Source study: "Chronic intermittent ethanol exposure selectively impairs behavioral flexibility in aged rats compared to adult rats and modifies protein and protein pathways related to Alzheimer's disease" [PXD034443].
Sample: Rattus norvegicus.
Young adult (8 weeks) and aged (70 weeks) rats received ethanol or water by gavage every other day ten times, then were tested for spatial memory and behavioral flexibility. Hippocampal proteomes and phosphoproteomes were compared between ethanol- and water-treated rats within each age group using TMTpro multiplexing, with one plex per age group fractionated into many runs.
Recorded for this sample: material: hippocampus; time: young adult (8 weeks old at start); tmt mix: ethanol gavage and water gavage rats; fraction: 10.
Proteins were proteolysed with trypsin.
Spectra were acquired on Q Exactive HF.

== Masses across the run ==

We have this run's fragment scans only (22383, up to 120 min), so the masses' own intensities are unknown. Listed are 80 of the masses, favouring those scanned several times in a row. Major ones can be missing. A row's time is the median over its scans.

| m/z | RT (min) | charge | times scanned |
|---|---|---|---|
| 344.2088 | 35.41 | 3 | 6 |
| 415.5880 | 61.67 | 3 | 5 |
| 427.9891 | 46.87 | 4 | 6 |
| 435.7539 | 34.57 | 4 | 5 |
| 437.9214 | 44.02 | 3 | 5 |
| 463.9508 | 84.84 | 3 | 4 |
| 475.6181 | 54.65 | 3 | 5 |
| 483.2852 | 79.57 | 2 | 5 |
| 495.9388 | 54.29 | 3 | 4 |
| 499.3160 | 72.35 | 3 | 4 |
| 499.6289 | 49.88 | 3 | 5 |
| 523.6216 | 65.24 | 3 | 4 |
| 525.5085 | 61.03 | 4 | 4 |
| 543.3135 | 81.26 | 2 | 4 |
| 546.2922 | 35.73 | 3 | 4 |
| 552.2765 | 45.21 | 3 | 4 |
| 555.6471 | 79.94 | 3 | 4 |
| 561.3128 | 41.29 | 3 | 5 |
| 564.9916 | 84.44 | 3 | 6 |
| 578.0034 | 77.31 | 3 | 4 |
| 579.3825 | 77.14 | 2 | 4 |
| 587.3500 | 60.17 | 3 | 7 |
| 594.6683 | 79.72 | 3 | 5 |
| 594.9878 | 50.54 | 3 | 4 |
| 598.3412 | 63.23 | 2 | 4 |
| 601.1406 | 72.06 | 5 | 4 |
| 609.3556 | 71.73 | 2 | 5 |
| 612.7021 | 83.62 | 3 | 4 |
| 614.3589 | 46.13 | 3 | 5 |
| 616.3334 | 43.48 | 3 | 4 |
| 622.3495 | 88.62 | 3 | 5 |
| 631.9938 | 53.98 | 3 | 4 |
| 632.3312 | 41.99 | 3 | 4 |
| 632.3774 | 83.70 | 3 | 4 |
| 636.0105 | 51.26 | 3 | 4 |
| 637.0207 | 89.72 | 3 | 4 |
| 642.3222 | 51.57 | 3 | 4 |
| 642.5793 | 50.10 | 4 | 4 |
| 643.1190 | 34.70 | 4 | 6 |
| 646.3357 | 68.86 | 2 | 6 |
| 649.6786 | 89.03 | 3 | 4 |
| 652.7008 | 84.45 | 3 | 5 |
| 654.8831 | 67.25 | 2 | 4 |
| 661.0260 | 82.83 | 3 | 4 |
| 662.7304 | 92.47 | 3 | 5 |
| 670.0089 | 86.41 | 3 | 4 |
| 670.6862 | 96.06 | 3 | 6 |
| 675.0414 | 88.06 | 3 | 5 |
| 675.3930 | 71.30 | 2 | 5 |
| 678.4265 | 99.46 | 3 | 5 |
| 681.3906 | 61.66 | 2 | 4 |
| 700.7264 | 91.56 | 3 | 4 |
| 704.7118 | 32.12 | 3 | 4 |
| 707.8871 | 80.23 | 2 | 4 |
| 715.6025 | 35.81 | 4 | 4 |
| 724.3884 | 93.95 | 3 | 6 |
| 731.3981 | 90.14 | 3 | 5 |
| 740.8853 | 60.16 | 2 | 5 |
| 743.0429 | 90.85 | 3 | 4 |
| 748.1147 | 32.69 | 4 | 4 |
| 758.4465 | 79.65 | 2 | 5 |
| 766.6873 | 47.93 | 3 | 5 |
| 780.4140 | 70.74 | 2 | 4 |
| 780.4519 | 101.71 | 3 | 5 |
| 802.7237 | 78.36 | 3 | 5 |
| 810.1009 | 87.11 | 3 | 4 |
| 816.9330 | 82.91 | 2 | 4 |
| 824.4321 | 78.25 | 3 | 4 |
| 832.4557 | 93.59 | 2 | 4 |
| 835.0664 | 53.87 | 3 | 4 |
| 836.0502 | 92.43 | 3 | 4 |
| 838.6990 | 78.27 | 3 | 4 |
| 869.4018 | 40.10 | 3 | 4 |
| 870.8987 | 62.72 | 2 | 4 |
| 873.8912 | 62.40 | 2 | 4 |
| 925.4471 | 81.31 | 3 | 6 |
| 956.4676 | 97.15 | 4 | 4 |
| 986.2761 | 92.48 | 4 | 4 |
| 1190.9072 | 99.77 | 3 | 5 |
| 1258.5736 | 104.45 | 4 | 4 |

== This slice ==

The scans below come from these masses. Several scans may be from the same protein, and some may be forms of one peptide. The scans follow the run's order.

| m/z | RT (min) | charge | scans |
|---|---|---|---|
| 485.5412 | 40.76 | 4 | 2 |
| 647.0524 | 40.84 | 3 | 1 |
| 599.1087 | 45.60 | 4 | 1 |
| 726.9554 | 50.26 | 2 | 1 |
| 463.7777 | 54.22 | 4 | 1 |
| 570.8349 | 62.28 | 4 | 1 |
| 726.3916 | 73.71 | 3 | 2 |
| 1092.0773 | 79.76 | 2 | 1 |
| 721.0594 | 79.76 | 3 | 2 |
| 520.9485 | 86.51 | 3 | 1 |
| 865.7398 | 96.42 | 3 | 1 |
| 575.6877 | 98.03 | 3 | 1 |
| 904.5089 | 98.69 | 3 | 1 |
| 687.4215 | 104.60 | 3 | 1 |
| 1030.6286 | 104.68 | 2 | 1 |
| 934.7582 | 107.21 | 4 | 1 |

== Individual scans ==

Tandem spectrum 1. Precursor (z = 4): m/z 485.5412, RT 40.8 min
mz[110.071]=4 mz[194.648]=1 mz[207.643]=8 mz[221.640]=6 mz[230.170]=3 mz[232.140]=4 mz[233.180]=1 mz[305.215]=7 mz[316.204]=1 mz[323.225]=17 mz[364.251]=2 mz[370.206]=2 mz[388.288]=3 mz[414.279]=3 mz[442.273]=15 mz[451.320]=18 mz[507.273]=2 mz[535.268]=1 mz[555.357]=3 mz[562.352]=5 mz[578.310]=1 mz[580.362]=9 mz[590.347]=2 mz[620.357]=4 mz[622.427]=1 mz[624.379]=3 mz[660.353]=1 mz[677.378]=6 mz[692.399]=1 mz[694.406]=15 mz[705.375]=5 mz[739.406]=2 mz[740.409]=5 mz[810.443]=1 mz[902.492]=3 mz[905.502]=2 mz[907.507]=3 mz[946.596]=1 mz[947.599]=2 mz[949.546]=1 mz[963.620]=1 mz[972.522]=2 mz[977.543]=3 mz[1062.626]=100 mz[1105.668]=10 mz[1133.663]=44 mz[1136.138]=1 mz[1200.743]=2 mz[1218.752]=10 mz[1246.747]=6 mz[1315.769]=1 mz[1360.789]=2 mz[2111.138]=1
Identified fragments: 110.071 is H immonium; 221.640 is b1²⁺; 305.215 is cleaved tag; 414.279 is a1; 442.273 is b1; 451.320 is y1; 555.357 is b2; 562.352 is y2-H2O; 580.362 is y2; 677.378 is y3-NH3; 694.406 is y3
Potential peptides:
1) [TMTpro]-HLK[TMTpro]EENEK[TMTpro] 99%
Protein: Sperm antigen with calponin homology and coiled-coil domains 1 (Specc1, A0A0G2K5D7)

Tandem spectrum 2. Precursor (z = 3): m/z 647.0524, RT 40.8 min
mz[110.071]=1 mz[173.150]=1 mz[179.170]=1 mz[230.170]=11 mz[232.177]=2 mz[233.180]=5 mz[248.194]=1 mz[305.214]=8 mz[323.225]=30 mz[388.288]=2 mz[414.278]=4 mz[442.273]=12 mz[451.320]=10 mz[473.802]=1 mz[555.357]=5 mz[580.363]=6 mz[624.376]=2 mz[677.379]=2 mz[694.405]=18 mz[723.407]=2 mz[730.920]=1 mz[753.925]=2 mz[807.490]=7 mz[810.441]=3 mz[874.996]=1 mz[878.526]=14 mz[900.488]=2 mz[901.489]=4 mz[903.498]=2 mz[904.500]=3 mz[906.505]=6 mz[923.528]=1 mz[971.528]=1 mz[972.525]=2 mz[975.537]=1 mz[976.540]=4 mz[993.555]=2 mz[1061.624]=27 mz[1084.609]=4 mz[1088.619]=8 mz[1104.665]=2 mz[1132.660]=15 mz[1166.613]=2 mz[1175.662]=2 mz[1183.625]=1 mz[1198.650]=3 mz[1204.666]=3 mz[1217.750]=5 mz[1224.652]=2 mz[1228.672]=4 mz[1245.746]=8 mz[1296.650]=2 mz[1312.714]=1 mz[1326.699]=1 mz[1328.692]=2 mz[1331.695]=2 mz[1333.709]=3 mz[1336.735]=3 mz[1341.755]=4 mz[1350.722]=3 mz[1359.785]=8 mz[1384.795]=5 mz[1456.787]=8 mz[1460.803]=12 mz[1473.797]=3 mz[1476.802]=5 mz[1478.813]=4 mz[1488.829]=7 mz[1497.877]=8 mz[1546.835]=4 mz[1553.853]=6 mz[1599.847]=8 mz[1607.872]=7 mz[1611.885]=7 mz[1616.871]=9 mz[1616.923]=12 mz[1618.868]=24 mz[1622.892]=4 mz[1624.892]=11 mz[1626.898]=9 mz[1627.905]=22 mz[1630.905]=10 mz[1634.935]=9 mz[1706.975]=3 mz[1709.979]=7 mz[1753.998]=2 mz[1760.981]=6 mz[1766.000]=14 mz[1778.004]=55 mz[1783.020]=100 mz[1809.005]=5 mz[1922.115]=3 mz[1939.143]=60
Same neutral mass as scan 1, at another charge and at about the same time. The peaks in common include that scan's b1, b2, y1, y2 and y3.
Identified fragments: 110.071 is H immonium; 305.214 is cleaved tag; 414.278 is a1; 442.273 is b1; 451.320 is y1; 555.357 is b2; 580.363 is y2; 677.379 is y3-NH3; 694.405 is y3; 1217.750 is a5; 1245.746 is b5; 1359.785 is b6; 1384.795 is y6; 1488.829 is b7; 1497.877 is y7; 1939.143 is precursor
Potential peptides:
1) [TMTpro]-HLK[TMTpro]EENEK[TMTpro] 90%
Protein: Sperm antigen with calponin homology and coiled-coil domains 1 (Specc1, A0A0G2K5D7)

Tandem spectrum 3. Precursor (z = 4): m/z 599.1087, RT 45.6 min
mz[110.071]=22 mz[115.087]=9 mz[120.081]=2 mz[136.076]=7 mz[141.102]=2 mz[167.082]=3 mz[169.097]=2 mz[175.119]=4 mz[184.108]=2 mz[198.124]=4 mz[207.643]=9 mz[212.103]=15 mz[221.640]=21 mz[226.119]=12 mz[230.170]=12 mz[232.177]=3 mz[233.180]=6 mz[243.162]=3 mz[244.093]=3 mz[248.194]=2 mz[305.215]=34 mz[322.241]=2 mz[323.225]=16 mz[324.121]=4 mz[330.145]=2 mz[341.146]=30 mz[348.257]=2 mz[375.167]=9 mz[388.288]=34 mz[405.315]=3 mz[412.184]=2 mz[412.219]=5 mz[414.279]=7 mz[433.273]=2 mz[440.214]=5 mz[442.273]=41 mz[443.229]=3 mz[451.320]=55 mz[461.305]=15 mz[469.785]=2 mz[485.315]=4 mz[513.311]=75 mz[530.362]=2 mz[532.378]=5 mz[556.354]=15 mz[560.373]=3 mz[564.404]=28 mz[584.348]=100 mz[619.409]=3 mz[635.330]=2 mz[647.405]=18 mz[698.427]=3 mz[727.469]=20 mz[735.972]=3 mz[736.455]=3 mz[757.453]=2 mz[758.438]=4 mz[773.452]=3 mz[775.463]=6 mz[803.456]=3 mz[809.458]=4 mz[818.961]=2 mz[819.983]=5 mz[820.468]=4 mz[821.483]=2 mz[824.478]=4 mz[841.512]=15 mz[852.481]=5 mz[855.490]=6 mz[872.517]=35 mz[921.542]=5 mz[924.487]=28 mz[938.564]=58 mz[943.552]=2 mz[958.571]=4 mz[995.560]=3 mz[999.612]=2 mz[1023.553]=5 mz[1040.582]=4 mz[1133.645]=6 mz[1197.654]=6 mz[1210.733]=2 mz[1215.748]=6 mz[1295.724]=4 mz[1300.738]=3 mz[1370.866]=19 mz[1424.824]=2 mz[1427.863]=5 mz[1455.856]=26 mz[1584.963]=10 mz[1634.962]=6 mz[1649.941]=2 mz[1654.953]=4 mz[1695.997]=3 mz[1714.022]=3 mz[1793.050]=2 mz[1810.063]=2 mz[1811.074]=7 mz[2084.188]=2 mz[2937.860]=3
Identified fragments: 110.071 is H immonium; 136.076 is Y immonium; 141.102 is internal-AP-CO; 169.097 is internal-AP; 184.108 is internal-PN-CO; 198.124 is internal-PQ-CO; 212.103 is internal-PN; 221.640 is b1²⁺; 226.119 is internal-PQ; 244.093 is internal-QD; 305.215 is cleaved tag; 341.146 is internal-PQD; 375.167 is internal-PNY; 412.184 is internal-APQD; 414.279 is a1; 440.214 is internal-PQDV; 442.273 is b1; 451.320 is y1; 469.785 is y5²⁺; 485.315 is a2; 513.311 is b2; 530.362 is internal-K[TMTpro]P; 532.378 is internal-VK[TMTpro]; 556.354 is a3; 564.404 is y2; 584.348 is b3; 647.405 is internal-DVK[TMTpro]; 727.469 is y3; 775.463 is internal-QDVK[TMTpro]; 809.458 is b5; 824.478 is y4-NH3; 841.512 is y4; 872.517 is internal-PQDVK[TMTpro]; 921.542 is y5-NH3; 924.487 is b6; 938.564 is y5; 995.560 is a7; 1023.553 is b7; 1370.866 is y6; 1427.863 is a8; 1455.856 is b8; 1584.963 is y8; 1649.941 is b10-NH3; 1695.997 is y9-NH3; 1793.050 is y10-NH3; 1810.063 is y10
Potential peptides:
1) [TMTpro]-HAAPQDVK[TMTpro]PNYLK[TMTpro] 99%
Protein: MMS19 nucleotide excision repair protein (Mms19, M0R6T4)

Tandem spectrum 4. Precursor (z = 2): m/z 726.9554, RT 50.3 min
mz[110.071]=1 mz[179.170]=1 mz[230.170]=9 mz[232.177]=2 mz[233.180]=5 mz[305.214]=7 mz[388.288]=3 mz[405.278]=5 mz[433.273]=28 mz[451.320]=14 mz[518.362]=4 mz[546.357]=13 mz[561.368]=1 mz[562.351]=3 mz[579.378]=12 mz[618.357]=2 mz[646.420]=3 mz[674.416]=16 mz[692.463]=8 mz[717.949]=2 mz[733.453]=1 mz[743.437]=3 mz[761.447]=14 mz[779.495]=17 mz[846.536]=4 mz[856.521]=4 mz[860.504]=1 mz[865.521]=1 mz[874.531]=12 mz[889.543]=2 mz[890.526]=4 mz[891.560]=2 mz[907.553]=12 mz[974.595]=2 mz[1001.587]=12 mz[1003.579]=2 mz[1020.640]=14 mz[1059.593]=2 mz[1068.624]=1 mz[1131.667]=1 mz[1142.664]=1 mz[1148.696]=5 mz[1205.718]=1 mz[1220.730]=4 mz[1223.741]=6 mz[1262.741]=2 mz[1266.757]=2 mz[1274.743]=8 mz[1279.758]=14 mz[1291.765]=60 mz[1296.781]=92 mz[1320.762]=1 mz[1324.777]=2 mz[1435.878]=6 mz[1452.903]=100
Identified fragments: 305.214 is cleaved tag; 405.278 is a1; 433.273 is b1; 451.320 is y1; 518.362 is a2; 546.357 is b2; 561.368 is y2-H2O; 562.351 is y2-NH3; 579.378 is y2; 646.420 is a3; 674.416 is b3; 692.463 is y3; 717.949 is precursor-H2O²⁺; 733.453 is a4; 743.437 is b4-H2O; 761.447 is b4; 779.495 is y4; 846.536 is a5; 856.521 is b5-H2O; 874.531 is b5; 889.543 is y5-H2O; 890.526 is y5-NH3; 907.553 is y5; 1020.640 is y6; 1452.903 is precursor
Potential peptides:
1) [TMTpro]-QIQSLQK[TMTpro] 99%
Protein: cAMP-dependent protein kinase type I-alpha regulatory subunit (Prkar1a, P09456)

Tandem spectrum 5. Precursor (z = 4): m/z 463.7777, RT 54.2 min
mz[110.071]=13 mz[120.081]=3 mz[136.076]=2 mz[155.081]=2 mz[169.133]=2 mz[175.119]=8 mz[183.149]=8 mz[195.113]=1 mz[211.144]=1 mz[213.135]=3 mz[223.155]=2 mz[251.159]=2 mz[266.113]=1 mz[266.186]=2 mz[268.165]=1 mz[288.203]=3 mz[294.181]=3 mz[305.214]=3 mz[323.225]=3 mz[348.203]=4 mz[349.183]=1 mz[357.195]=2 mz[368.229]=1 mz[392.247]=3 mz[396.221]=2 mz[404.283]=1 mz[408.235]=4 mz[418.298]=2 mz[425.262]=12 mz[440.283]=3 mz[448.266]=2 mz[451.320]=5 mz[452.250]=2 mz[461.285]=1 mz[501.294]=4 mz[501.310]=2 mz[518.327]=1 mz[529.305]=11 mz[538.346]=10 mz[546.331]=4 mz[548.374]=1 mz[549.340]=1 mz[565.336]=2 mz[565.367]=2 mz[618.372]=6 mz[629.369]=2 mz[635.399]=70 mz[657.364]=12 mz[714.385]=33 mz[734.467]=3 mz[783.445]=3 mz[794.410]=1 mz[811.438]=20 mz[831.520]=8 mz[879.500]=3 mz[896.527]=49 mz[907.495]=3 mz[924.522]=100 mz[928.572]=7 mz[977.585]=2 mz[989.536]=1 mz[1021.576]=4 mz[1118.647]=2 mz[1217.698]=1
Identified fragments: 110.071 is H immonium; 155.081 is internal-GP; 175.119 is y1; 183.149 is internal-PL-CO; 195.113 is internal-PP; 211.144 is internal-PL; 213.135 is y3²⁺; 268.165 is internal-GPL; 288.203 is y2; 294.181 is internal-PPV; 305.214 is cleaved tag; 348.203 is internal-PLH; 349.183 is b4-NH3²⁺; 392.247 is b1; 408.235 is y3-NH3; 425.262 is y3; 461.285 is internal-PLHL; 501.310 is a2; 529.305 is b2; 538.346 is y4; 618.372 is y5-NH3; 629.369 is a3; 635.399 is y5; 657.364 is b3; 714.385 is b4; 734.467 is y6; 783.445 is a5; 794.410 is b5-NH3; 811.438 is b5; 831.520 is y7; 896.527 is a6; 907.495 is b6-NH3; 924.522 is b6; 928.572 is y8; 1021.576 is b7; 1217.698 is b9
Potential peptides:
1) [TMTpro]-SHQGPLPPVPLHLR 99%
Protein: ATPase WRNIP1 (Wrnip1, Q8CG07)

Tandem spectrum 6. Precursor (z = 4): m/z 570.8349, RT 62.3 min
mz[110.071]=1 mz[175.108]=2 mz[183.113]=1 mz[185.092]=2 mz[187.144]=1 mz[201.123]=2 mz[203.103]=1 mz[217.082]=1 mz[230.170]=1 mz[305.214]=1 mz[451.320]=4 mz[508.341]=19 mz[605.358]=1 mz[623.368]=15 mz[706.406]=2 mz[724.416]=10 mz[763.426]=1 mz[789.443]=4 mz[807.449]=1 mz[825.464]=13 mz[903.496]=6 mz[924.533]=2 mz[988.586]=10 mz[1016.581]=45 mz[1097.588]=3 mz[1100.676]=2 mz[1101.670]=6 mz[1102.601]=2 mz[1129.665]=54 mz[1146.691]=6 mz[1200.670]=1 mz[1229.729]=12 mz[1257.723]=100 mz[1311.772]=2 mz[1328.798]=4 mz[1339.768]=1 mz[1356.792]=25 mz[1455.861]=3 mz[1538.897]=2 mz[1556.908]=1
Identified fragments: 175.108 is internal-TT-CO; 183.113 is internal-SL-H2O; 185.092 is internal-TT-H2O; 201.123 is internal-SL; 203.103 is internal-TT; 217.082 is internal-TD; 305.214 is cleaved tag; 451.320 is y1; 508.341 is y2; 605.358 is y3-H2O; 623.368 is y3; 706.406 is y4-H2O; 724.416 is y4; 807.449 is y5-H2O; 825.464 is y5; 903.496 is b6; 924.533 is y6; 988.586 is a7; 1016.581 is b7; 1101.670 is a8; 1129.665 is b8; 1229.729 is a9; 1257.723 is b9; 1328.798 is a10; 1339.768 is b10-NH3; 1356.792 is b10; 1455.861 is b11; 1538.897 is b12-H2O; 1556.908 is b12
Potential peptides:
1) [TMTpro]-RPNSGSLIQVVTTDGK[TMTpro] 99%
Protein: Dihydropteridine reductase (Qdpr, P11348)

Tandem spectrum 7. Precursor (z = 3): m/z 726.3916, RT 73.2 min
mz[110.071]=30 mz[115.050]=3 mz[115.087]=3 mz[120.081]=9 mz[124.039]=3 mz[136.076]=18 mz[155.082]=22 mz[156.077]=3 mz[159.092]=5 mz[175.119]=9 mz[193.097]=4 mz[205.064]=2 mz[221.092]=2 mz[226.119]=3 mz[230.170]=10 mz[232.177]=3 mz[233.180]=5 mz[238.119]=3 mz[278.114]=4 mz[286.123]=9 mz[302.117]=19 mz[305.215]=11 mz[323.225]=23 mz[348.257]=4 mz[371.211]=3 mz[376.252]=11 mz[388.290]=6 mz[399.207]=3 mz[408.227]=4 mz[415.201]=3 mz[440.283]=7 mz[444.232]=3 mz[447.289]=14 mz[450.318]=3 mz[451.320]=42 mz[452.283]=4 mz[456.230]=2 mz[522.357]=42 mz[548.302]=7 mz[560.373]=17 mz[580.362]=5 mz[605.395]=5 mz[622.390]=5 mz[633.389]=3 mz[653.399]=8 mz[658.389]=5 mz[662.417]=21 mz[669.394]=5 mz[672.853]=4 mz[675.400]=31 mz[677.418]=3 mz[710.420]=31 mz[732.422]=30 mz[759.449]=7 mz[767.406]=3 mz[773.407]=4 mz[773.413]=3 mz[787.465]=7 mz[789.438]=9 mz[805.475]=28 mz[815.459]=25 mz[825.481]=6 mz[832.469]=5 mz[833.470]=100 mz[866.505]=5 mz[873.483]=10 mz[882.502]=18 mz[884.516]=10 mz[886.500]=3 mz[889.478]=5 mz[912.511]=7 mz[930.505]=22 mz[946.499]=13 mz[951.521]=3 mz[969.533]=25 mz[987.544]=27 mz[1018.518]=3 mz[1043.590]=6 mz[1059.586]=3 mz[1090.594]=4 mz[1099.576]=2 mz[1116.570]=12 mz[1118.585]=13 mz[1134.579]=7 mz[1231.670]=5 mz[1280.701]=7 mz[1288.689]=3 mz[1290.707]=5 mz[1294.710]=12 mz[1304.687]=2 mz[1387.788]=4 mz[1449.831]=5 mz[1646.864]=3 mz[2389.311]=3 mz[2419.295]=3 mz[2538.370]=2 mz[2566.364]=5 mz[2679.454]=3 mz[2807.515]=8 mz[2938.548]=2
Identified fragments: 136.076 is Y immonium; 155.082 is internal-PG; 193.097 is internal-GY-CO; 205.064 is internal-GM[Oxidation]; 221.092 is internal-GY; 278.114 is internal-GYG; 302.117 is internal-PGM[Oxidation]; 305.215 is cleaved tag; 348.257 is a1; 376.252 is b1; 415.201 is internal-PGM[Oxidation]I; 447.289 is b2; 451.320 is y1; 522.357 is y2; 560.373 is b3; 653.399 is y3; 672.853 is y10²⁺; 675.400 is b4; 710.420 is y4; 732.422 is b5; 805.475 is a6; 815.459 is b6-H2O; 833.470 is b6; 873.483 is y5; 912.511 is b7-H2O; 969.533 is b8-H2O; 987.544 is b8; 1043.590 is y7; 1116.570 is b9-H2O; 1134.579 is b9; 1280.701 is y10-CH4SO; 1304.687 is b11
Potential peptides:
1) [TMTpro]-AALDGTPGM[Oxidation]IGYGMAK[TMTpro] 98%
Protein: Dihydropteridine reductase (Qdpr, P11348)

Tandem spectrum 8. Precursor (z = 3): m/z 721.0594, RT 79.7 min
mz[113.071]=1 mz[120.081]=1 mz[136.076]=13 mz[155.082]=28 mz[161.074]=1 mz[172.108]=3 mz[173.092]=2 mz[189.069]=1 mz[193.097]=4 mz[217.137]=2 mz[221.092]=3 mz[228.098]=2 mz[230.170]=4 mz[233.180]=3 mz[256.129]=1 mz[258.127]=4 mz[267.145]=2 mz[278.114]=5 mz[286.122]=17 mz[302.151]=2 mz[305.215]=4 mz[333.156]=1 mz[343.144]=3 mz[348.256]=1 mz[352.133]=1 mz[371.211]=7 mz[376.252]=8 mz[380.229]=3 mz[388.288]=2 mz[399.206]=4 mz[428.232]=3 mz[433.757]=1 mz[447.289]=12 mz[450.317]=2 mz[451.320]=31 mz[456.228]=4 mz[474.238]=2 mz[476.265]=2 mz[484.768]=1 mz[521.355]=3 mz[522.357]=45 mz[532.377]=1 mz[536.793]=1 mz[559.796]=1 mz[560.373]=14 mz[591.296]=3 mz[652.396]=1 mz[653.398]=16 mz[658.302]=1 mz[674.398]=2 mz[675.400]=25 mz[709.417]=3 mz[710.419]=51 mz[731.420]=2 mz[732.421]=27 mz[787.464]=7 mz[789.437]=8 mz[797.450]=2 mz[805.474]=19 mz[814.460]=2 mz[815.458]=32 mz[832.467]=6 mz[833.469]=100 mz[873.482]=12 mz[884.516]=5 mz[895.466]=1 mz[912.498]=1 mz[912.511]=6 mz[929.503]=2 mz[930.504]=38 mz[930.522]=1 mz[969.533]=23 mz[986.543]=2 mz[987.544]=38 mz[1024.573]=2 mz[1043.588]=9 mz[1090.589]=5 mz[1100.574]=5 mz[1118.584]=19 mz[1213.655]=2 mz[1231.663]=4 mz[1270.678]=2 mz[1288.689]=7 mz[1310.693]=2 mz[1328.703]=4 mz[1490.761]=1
Against scan 7, this peptide measures about 16.00 Da lighter. Recurring here: that scan's b6, b8, y1, y2, y3, y4, y5 and y7. Shifted by that mass: that scan's b9 to 1118.584, b11 to 1288.689.
Identified fragments: 136.076 is Y immonium; 155.082 is internal-PG; 161.074 is internal-GM-CO; 189.069 is internal-GM; 193.097 is internal-GY-CO; 221.092 is internal-GY; 256.129 is internal-GTP; 278.114 is internal-GYG; 286.122 is internal-PGM; 302.151 is internal-GMI; 305.215 is cleaved tag; 348.256 is a1; 352.133 is internal-YGM; 376.252 is b1; 399.206 is internal-PGMI; 447.289 is b2; 451.320 is y1; 456.228 is internal-PGMIG; 522.357 is y2; 532.377 is a3; 560.373 is b3; 653.398 is y3; 675.400 is b4; 710.419 is y4; 732.421 is b5; 805.474 is a6; 815.458 is b6-H2O; 833.469 is b6; 873.482 is y5; 912.511 is b7-H2O; 930.504 is y6; 930.522 is b7; 969.533 is b8-H2O; 987.544 is b8; 1043.588 is y7; 1090.589 is a9; 1100.574 is b9-H2O; 1118.584 is b9; 1213.655 is b10-H2O; 1231.663 is b10; 1270.678 is b11-H2O; 1288.689 is b11; 1328.703 is y10; 1490.761 is b13-H2O
Potential peptides:
1) [TMTpro]-AALDGTPGMIGYGMAK[TMTpro] 99%
Protein: Dihydropteridine reductase (Qdpr, P11348)

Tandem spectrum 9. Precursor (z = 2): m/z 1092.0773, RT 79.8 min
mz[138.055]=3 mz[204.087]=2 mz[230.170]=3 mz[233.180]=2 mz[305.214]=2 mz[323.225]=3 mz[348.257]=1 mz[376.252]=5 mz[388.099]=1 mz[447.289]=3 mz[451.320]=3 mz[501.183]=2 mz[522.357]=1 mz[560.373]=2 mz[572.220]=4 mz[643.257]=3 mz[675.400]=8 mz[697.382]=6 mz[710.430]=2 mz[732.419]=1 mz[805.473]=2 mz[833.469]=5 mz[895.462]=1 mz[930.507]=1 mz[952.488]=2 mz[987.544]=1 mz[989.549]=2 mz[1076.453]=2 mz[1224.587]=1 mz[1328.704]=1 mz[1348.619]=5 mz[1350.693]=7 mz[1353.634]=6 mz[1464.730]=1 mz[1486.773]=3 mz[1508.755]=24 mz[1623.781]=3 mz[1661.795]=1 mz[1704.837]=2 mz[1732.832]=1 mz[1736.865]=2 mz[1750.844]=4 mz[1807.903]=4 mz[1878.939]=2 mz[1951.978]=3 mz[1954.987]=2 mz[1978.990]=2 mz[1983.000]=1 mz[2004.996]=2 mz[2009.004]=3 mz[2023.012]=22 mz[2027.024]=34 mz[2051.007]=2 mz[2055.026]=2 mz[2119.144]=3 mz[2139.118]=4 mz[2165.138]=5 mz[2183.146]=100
Identified fragments: none
Potential peptides: unidentified

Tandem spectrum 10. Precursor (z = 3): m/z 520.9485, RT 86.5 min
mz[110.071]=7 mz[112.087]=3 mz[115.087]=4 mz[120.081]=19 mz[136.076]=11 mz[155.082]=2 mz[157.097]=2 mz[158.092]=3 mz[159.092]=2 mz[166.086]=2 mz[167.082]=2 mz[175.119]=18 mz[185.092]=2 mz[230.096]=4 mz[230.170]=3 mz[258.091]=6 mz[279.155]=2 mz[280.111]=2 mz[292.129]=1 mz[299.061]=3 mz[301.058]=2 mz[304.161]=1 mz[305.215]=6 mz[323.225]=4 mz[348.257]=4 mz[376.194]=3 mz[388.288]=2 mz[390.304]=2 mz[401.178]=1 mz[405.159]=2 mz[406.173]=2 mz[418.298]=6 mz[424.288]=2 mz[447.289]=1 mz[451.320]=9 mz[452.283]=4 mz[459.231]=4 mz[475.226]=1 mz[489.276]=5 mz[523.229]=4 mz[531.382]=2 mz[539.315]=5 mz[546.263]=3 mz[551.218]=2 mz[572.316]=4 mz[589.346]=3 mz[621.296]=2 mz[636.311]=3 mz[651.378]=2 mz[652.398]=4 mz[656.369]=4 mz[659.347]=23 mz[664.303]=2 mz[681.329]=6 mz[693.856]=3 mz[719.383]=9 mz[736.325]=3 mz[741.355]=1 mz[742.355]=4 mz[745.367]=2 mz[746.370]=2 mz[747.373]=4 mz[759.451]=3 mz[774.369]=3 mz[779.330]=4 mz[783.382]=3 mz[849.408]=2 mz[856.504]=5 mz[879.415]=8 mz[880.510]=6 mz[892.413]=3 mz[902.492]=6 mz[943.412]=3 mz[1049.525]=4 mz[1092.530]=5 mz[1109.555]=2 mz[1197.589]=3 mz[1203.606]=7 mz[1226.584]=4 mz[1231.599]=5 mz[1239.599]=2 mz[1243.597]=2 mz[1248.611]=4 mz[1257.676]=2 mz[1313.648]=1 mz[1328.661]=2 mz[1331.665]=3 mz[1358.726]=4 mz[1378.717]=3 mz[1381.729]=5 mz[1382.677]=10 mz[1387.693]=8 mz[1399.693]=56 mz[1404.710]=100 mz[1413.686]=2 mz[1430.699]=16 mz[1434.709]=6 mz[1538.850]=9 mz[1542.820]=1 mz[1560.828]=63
Identified fragments: 112.087 is R-NH3 immonium; 120.081 is F immonium; 158.092 is y1-NH3; 175.119 is y1; 304.161 is y2; 305.215 is cleaved tag; 401.178 is y3-NH3; 424.288 is a1; 452.283 is b1; 475.226 is y4; 539.315 is b2; 546.263 is y5; 652.398 is b3; 659.347 is y6; 779.330 is y7-NH3; 892.413 is y8-NH3; 902.492 is b5; 1092.530 is y10-NH3; 1109.555 is y10; 1257.676 is b9; 1560.828 is precursor
Potential peptides:
1) [TMTpro]-FSLIDLAGNER with a sodium ion in place of a proton (+21.982 Da) (unlocalised) 90%
Protein: Kinesin-like protein KIF2A (Kif2a, Q9WV63)

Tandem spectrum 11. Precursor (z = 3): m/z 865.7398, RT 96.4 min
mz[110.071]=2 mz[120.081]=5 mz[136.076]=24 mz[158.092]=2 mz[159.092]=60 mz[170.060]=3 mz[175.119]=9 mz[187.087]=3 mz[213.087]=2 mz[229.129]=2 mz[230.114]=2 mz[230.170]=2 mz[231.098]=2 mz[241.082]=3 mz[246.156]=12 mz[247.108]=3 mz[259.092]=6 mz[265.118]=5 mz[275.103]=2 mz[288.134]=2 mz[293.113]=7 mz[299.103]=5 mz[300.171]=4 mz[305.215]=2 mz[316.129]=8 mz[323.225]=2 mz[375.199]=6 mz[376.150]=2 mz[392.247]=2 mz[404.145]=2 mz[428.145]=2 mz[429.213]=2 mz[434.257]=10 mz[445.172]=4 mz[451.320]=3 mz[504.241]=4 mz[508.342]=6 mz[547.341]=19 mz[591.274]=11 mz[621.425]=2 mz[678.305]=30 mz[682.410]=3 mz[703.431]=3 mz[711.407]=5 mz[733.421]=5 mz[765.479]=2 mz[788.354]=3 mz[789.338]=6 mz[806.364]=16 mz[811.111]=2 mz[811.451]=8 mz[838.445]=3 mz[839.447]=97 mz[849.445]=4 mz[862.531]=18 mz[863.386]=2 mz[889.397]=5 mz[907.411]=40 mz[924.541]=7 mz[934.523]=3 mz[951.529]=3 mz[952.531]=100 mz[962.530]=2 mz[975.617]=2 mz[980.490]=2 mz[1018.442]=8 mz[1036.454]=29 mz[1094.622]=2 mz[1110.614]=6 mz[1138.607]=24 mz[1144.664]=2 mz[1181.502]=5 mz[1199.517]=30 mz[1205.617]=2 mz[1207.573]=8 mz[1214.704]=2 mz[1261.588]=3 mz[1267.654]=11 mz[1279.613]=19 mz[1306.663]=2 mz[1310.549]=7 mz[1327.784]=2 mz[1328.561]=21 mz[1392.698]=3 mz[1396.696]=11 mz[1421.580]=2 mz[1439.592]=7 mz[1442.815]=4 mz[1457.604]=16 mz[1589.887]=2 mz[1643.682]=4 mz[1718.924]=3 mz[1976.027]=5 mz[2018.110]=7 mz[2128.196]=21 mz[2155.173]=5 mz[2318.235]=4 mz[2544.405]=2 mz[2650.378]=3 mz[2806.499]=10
Identified fragments: 136.076 is Y immonium; 158.092 is y1-NH3; 159.092 is W immonium; 175.119 is y1; 213.087 is internal-ET-H2O; 229.129 is y2-NH3; 230.114 is internal-TQ; 231.098 is internal-ET; 241.082 is internal-EE-H2O; 246.156 is y2; 259.092 is internal-EE; 265.118 is internal-YE-CO; 275.103 is internal-YE-H2O; 288.134 is internal-WE-CO; 293.113 is internal-YE; 300.171 is internal-LW; 305.215 is cleaved tag; 316.129 is internal-WE; 375.199 is y3; 429.213 is internal-ELW; 434.257 is b1; 445.172 is internal-WEE; 504.241 is y4; 547.341 is b2; 591.274 is y5; 678.305 is y6; 682.410 is a3; 788.354 is y7-H2O; 789.338 is y7-NH3; 806.364 is y7; 811.451 is a4; 839.447 is b4; 889.397 is y8-H2O; 907.411 is y8; 924.541 is a5; 934.523 is b5-H2O; 952.531 is b5; 1018.442 is y9-H2O; 1036.454 is y9; 1110.614 is a6; 1138.607 is b6; 1181.502 is y10-H2O; 1199.517 is y10; 1267.654 is b7; 1310.549 is y11-H2O; 1328.561 is y11; 1396.696 is b8; 1439.592 is y12-H2O; 1457.604 is y12; 1643.682 is y13
Potential peptides:
1) [TMTpro]-ELYELWEEYETQSSEEAR 99%
Protein: 5'-deoxynucleotidase HDDC2 (Hddc2, A0ABK0L4Q4)
Another precursor seems to contribute: [TMTpro]-ELWMDNNALQVLPGSIGK[TMTpro] (3+, m/z 865.15): 451.320 is y1; 508.342 is y2; 621.425 is y3; 733.421 is b3; 765.479 is y5; 862.531 is y6; 975.617 is y7; 1207.573 is b7

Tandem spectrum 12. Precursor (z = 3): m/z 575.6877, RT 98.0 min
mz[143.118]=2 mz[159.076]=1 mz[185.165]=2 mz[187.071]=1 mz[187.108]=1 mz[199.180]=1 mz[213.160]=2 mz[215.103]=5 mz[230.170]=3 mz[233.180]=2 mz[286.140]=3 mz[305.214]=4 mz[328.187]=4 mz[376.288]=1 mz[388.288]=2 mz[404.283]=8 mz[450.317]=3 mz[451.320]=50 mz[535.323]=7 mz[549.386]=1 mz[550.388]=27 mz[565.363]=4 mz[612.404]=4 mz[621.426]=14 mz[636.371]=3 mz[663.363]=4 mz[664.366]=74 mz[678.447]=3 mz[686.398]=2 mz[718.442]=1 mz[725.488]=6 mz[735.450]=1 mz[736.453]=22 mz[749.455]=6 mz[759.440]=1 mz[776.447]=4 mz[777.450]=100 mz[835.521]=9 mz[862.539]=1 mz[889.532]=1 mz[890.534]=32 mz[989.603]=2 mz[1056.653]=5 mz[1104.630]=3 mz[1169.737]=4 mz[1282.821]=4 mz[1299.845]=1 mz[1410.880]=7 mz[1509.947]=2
Identified fragments: 159.076 is internal-DA-CO; 185.165 is internal-IV-CO; 187.071 is internal-DA; 187.108 is internal-VD-CO; 213.160 is internal-IV; 215.103 is internal-VD; 286.140 is internal-VDA; 305.214 is cleaved tag; 328.187 is internal-IVD; 376.288 is a1; 404.283 is b1; 451.320 is y1; 535.323 is b2; 550.388 is y2; 621.426 is y3; 636.371 is a3; 664.366 is b3; 718.442 is y4-H2O; 736.453 is y4; 749.455 is a4; 759.440 is b4-H2O; 777.450 is b4; 835.521 is y5; 862.539 is a5; 890.534 is b5; 989.603 is b6; 1104.630 is b7
Potential peptides:
1) [TMTpro]-VMEIIVDAVK[TMTpro] 99%
Protein: ribonucleoside-diphosphate reductase (Rrm2b, D4ADQ1)

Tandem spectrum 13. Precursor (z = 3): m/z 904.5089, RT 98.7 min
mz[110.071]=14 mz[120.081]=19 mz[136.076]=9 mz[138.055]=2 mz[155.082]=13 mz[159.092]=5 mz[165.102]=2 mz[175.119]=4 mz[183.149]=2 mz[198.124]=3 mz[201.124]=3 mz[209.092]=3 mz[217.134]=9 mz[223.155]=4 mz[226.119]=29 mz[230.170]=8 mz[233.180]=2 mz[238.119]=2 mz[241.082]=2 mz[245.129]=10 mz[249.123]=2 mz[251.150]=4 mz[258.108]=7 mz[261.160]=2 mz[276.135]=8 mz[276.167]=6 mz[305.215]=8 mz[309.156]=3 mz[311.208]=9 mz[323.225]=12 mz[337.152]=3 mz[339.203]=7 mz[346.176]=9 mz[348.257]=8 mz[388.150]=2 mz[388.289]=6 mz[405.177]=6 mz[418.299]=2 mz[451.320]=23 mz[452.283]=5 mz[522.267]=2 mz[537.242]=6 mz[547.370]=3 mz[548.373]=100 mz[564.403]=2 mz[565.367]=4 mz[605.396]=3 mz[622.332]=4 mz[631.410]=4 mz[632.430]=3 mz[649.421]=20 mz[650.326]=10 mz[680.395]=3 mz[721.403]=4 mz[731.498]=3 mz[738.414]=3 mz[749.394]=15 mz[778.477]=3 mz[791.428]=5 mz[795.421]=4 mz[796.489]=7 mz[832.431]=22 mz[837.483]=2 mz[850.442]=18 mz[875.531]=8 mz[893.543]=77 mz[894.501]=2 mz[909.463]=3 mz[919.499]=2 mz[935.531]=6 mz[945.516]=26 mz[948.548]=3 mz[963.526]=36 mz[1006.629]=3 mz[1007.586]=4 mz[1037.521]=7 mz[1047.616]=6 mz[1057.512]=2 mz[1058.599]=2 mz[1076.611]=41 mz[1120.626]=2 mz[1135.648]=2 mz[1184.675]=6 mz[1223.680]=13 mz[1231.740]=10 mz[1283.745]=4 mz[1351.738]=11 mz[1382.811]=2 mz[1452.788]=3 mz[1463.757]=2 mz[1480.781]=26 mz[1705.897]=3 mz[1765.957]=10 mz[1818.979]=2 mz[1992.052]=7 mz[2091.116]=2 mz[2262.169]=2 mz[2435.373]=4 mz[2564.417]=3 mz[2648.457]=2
Identified fragments: 110.071 is H immonium; 120.081 is F immonium; 155.082 is internal-PG; 201.124 is internal-VT; 217.134 is internal-PF-CO; 223.155 is a2; 226.119 is internal-PGA; 245.129 is internal-PF; 249.123 is internal-FT; 251.150 is b2; 258.108 is internal-QE; 261.160 is internal-IF; 276.135 is internal-FQ; 305.215 is cleaved tag; 339.203 is internal-PGAL; 346.176 is internal-PFT; 405.177 is internal-FQE; 451.320 is y1; 537.242 is b5; 548.373 is y2; 622.332 is a6; 631.410 is y3-H2O; 649.421 is y3; 650.326 is b6; 721.403 is a7; 749.394 is b7; 778.477 is y4-H2O; 796.489 is y4; 832.431 is b8-H2O; 850.442 is b8; 875.531 is y5-H2O; 893.543 is y5; 935.531 is a9; 945.516 is b9-H2O; 963.526 is b9; 1006.629 is y6; 1058.599 is b10-H2O; 1076.611 is b10; 1223.680 is b11; 1231.740 is y9; 1351.738 is b12; 1452.788 is a13; 1463.757 is b13-NH3; 1480.781 is b13; 1705.897 is b16; 1818.979 is b17
Potential peptides:
1) HIGNDIVTIIFQEPGALPFTPK[TMTpro] 99%
Protein: Signal-induced proliferation-associated 1 like 3 (Sipa1l3, F1LYG2)

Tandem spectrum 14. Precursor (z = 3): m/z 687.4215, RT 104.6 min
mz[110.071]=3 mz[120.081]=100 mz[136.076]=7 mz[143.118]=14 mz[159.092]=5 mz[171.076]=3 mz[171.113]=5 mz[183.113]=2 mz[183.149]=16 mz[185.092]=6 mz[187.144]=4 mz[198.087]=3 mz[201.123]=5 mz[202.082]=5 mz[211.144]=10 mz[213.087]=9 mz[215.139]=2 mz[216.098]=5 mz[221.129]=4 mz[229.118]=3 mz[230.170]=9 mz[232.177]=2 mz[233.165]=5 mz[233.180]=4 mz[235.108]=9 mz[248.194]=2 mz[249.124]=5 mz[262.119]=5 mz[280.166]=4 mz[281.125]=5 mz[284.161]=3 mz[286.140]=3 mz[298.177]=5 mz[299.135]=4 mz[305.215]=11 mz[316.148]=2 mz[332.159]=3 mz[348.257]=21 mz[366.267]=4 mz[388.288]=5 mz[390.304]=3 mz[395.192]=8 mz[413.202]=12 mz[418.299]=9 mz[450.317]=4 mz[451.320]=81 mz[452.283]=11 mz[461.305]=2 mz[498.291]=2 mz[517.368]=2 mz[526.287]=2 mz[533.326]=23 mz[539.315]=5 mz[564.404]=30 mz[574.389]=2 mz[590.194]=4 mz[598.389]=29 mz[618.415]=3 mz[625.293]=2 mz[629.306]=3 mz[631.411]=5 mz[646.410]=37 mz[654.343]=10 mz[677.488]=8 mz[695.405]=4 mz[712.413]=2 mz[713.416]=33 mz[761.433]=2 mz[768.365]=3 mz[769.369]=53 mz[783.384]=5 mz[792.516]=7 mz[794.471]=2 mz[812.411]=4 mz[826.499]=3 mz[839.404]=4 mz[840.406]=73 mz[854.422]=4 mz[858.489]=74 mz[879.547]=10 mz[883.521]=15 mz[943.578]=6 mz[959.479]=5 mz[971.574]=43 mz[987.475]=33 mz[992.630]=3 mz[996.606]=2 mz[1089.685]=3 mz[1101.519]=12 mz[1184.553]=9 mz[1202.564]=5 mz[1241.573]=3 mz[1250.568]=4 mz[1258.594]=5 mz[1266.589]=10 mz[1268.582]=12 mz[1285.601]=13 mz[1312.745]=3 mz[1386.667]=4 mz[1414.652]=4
Identified fragments: 280.166 is internal-PLS-H2O; 298.177 is internal-PLS; 305.215 is cleaved tag; 316.148 is internal-LSD; 390.304 is a1; 413.202 is internal-PLSD; 418.299 is b1; 451.320 is y1; 526.287 is internal-PLSDL; 533.326 is b2; 564.404 is y2; 618.415 is a3; 646.410 is b3; 677.488 is y3; 792.516 is y4; 858.489 is b5; 879.547 is y5; 943.578 is a6; 971.574 is b6; 992.630 is y6; 1089.685 is y7
Potential peptides:
1) [TMTpro]-LDLPDLPLSDLLK[TMTpro] 99%
Protein: Sperm antigen with calponin homology and coiled-coil domains 1 (Specc1, A0A0G2K5D7)

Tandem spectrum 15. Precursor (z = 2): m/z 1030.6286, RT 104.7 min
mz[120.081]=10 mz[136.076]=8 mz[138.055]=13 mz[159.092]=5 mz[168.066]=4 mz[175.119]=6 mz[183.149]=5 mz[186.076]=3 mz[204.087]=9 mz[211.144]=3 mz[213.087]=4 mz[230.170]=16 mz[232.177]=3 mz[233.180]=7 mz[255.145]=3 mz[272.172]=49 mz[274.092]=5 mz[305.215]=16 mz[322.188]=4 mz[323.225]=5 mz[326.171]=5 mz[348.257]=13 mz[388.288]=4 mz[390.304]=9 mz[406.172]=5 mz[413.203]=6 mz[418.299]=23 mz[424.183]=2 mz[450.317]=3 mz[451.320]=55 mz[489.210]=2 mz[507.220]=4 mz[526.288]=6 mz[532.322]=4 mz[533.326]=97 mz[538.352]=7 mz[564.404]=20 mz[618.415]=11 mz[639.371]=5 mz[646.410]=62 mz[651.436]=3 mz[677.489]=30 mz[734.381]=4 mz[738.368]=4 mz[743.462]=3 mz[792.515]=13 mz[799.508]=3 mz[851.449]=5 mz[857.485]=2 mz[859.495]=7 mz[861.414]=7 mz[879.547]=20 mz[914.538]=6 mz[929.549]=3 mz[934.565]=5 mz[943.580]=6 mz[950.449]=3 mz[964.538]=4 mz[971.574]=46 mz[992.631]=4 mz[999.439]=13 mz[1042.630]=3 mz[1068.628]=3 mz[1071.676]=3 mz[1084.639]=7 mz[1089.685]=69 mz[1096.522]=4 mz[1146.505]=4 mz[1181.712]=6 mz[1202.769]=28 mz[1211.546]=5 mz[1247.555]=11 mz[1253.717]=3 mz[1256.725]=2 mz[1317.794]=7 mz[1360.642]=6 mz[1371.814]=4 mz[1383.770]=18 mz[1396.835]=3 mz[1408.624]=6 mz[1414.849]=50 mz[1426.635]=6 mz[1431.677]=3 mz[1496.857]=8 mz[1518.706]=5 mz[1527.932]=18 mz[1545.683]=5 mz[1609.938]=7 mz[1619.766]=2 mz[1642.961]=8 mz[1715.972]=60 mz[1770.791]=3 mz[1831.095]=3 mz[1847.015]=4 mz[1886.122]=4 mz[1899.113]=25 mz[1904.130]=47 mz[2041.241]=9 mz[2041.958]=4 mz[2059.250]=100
The same neutral mass as scan 14, at another charge and at about the same time. Shared peaks include scan 14's b6, y1, y2, y3, y4, y5, y6 and y7.
Identified fragments: 183.149 is internal-LP-CO; 211.144 is internal-LP; 213.087 is internal-PD; 305.215 is cleaved tag; 326.171 is internal-DLP; 390.304 is a1; 413.203 is internal-PLSD; 418.299 is b1; 451.320 is y1; 526.288 is internal-PLSDL; 533.326 is b2; 564.404 is y2; 618.415 is a3; 639.371 is internal-PLSDLL; 646.410 is b3; 677.489 is y3; 743.462 is b4; 792.515 is y4; 879.547 is y5; 943.580 is a6; 971.574 is b6; 992.631 is y6; 1068.628 is b7; 1071.676 is y7-H2O; 1089.685 is y7; 1181.712 is b8; 1202.769 is y8; 1317.794 is y9; 1383.770 is b10; 1396.835 is y10-H2O; 1414.849 is y10; 1496.857 is b11; 1527.932 is y11; 1609.938 is b12; 1642.961 is y12
Potential peptides:
1) [TMTpro]-LDLPDLPLSDLLK[TMTpro] 99%
Protein: Sperm antigen with calponin homology and coiled-coil domains 1 (Specc1, A0A0G2K5D7)

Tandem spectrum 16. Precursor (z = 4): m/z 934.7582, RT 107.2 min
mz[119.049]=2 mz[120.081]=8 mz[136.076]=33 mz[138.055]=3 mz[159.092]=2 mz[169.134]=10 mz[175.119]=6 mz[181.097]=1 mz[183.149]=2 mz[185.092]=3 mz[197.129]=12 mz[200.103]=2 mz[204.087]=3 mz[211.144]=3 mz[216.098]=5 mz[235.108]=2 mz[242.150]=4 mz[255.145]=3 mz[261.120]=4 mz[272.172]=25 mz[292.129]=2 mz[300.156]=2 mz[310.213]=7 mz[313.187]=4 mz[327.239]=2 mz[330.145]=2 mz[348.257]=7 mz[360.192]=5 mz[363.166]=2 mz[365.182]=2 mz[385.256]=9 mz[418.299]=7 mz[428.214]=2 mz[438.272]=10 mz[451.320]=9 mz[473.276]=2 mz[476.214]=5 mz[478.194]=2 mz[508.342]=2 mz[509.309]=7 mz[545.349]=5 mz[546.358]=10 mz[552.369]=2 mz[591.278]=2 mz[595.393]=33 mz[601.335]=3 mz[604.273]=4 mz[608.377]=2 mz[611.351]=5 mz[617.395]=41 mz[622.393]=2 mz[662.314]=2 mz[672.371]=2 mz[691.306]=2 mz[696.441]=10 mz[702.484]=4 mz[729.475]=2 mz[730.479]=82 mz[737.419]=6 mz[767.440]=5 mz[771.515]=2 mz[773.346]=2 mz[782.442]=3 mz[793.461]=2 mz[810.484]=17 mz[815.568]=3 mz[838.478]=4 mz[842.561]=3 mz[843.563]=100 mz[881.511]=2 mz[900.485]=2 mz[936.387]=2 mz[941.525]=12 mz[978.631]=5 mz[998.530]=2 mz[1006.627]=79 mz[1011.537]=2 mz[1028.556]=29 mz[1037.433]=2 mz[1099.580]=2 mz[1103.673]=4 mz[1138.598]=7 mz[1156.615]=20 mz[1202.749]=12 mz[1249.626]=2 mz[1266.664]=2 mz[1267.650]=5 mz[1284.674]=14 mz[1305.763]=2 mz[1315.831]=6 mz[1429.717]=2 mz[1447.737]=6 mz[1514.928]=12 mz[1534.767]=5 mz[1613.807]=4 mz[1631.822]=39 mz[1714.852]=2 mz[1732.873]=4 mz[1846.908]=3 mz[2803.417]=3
Identified fragments: 120.081 is F immonium; 136.076 is Y immonium; 169.134 is internal-PV-CO; 175.119 is y1; 183.149 is internal-PI-CO; 185.092 is internal-PS; 197.129 is internal-PV; 200.103 is internal-QA; 211.144 is internal-PI; 216.098 is internal-NT; 242.150 is internal-LQ; 255.145 is y2-NH3; 272.172 is y2; 292.129 is internal-YQ; 300.156 is internal-ALD; 310.213 is internal-PVL; 313.187 is internal-QAL; 360.192 is internal-YPV; 363.166 is internal-FNT; 385.256 is y3; 418.299 is b1; 428.214 is internal-QALD; 438.272 is internal-PVLQ; 473.276 is internal-IYPV; 476.214 is internal-PSYQ; 478.194 is internal-DFNT; 509.309 is internal-PVLQA; 546.358 is b2; 595.393 is y5; 604.273 is internal-PSYQQ; 617.395 is b3; 622.393 is internal-PVLQAL; 691.306 is internal-PSYQQS; 696.441 is y6; 702.484 is a4; 730.479 is b4; 793.461 is y7-NH3; 810.484 is y7; 815.568 is a5; 843.563 is b5; 941.525 is y8; 978.631 is a6; 1006.627 is b6; 1011.537 is y9-NH3; 1028.556 is y9; 1103.673 is b7; 1138.598 is y10-H2O; 1156.615 is y10; 1202.749 is b8; 1266.664 is y11-H2O; 1267.650 is y22²⁺; 1284.674 is y11; 1315.831 is b9; 1429.717 is y12-H2O; 1447.737 is y12; 1514.928 is b11; 1534.767 is y13; 1613.807 is y14-H2O; 1631.822 is y14; 1714.852 is y15-H2O; 1732.873 is y15; 1846.908 is y16
Potential peptides:
1) [TMTpro]-LQALIYPVLQALDFNTPSYQQSMNTPILPR 99%
Protein: Neutral cholesterol ester hydrolase 1 (Nceh1, B2GV54)

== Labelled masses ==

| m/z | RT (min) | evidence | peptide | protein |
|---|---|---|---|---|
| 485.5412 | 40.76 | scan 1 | [TMTpro]-HLK[TMTpro]EENEK[TMTpro] | Specc1 |
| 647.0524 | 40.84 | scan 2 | [TMTpro]-HLK[TMTpro]EENEK[TMTpro] | Specc1 |
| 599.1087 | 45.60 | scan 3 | [TMTpro]-HAAPQDVK[TMTpro]PNYLK[TMTpro] | Mms19 |
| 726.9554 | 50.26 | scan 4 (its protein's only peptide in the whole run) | [TMTpro]-QIQSLQK[TMTpro] | Prkar1a (rests on one peptide) |
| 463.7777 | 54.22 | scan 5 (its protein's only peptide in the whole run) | [TMTpro]-SHQGPLPPVPLHLR | Wrnip1 (rests on one peptide) |
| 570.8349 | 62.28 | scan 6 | [TMTpro]-RPNSGSLIQVVTTDGK[TMTpro] | Qdpr |
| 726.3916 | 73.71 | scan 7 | [TMTpro]-AALDGTPGM[Oxidation]IGYGMAK[TMTpro] | Qdpr |
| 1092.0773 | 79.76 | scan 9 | unlabelled | - |
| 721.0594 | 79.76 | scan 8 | [TMTpro]-AALDGTPGMIGYGMAK[TMTpro] | Qdpr |
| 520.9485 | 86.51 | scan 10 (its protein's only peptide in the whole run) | [TMTpro]-FSLIDLAGNER + a sodium ion in place of a proton (+21.982 Da) (site open) | Kif2a (rests on one peptide) |
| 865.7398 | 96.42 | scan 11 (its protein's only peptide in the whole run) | [TMTpro]-ELYELWEEYETQSSEEAR | Hddc2 (rests on one peptide) |
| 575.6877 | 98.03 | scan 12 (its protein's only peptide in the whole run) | [TMTpro]-VMEIIVDAVK[TMTpro] | Rrm2b (rests on one peptide) |
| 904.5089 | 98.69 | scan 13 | HIGNDIVTIIFQEPGALPFTPK[TMTpro] | Sipa1l3 |
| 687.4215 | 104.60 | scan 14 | [TMTpro]-LDLPDLPLSDLLK[TMTpro] | Specc1 |
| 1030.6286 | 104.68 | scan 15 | [TMTpro]-LDLPDLPLSDLLK[TMTpro] | Specc1 |
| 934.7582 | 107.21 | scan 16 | [TMTpro]-LQALIYPVLQALDFNTPSYQQSMNTPILPR | Nceh1 |

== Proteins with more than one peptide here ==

- Scans 1, 2, 14 and 15: 2 peptides of Sperm antigen with calponin homology and coiled-coil domains 1 (Specc1, A0A0G2K5D7). These scans cover residues 510-517 and 876-888 of its 1058 residues.
- Scans 6, 7 and 8: 2 peptides of Dihydropteridine reductase (Qdpr, P11348). These scans cover residues 136-151 and 218-233 of its 241 residues.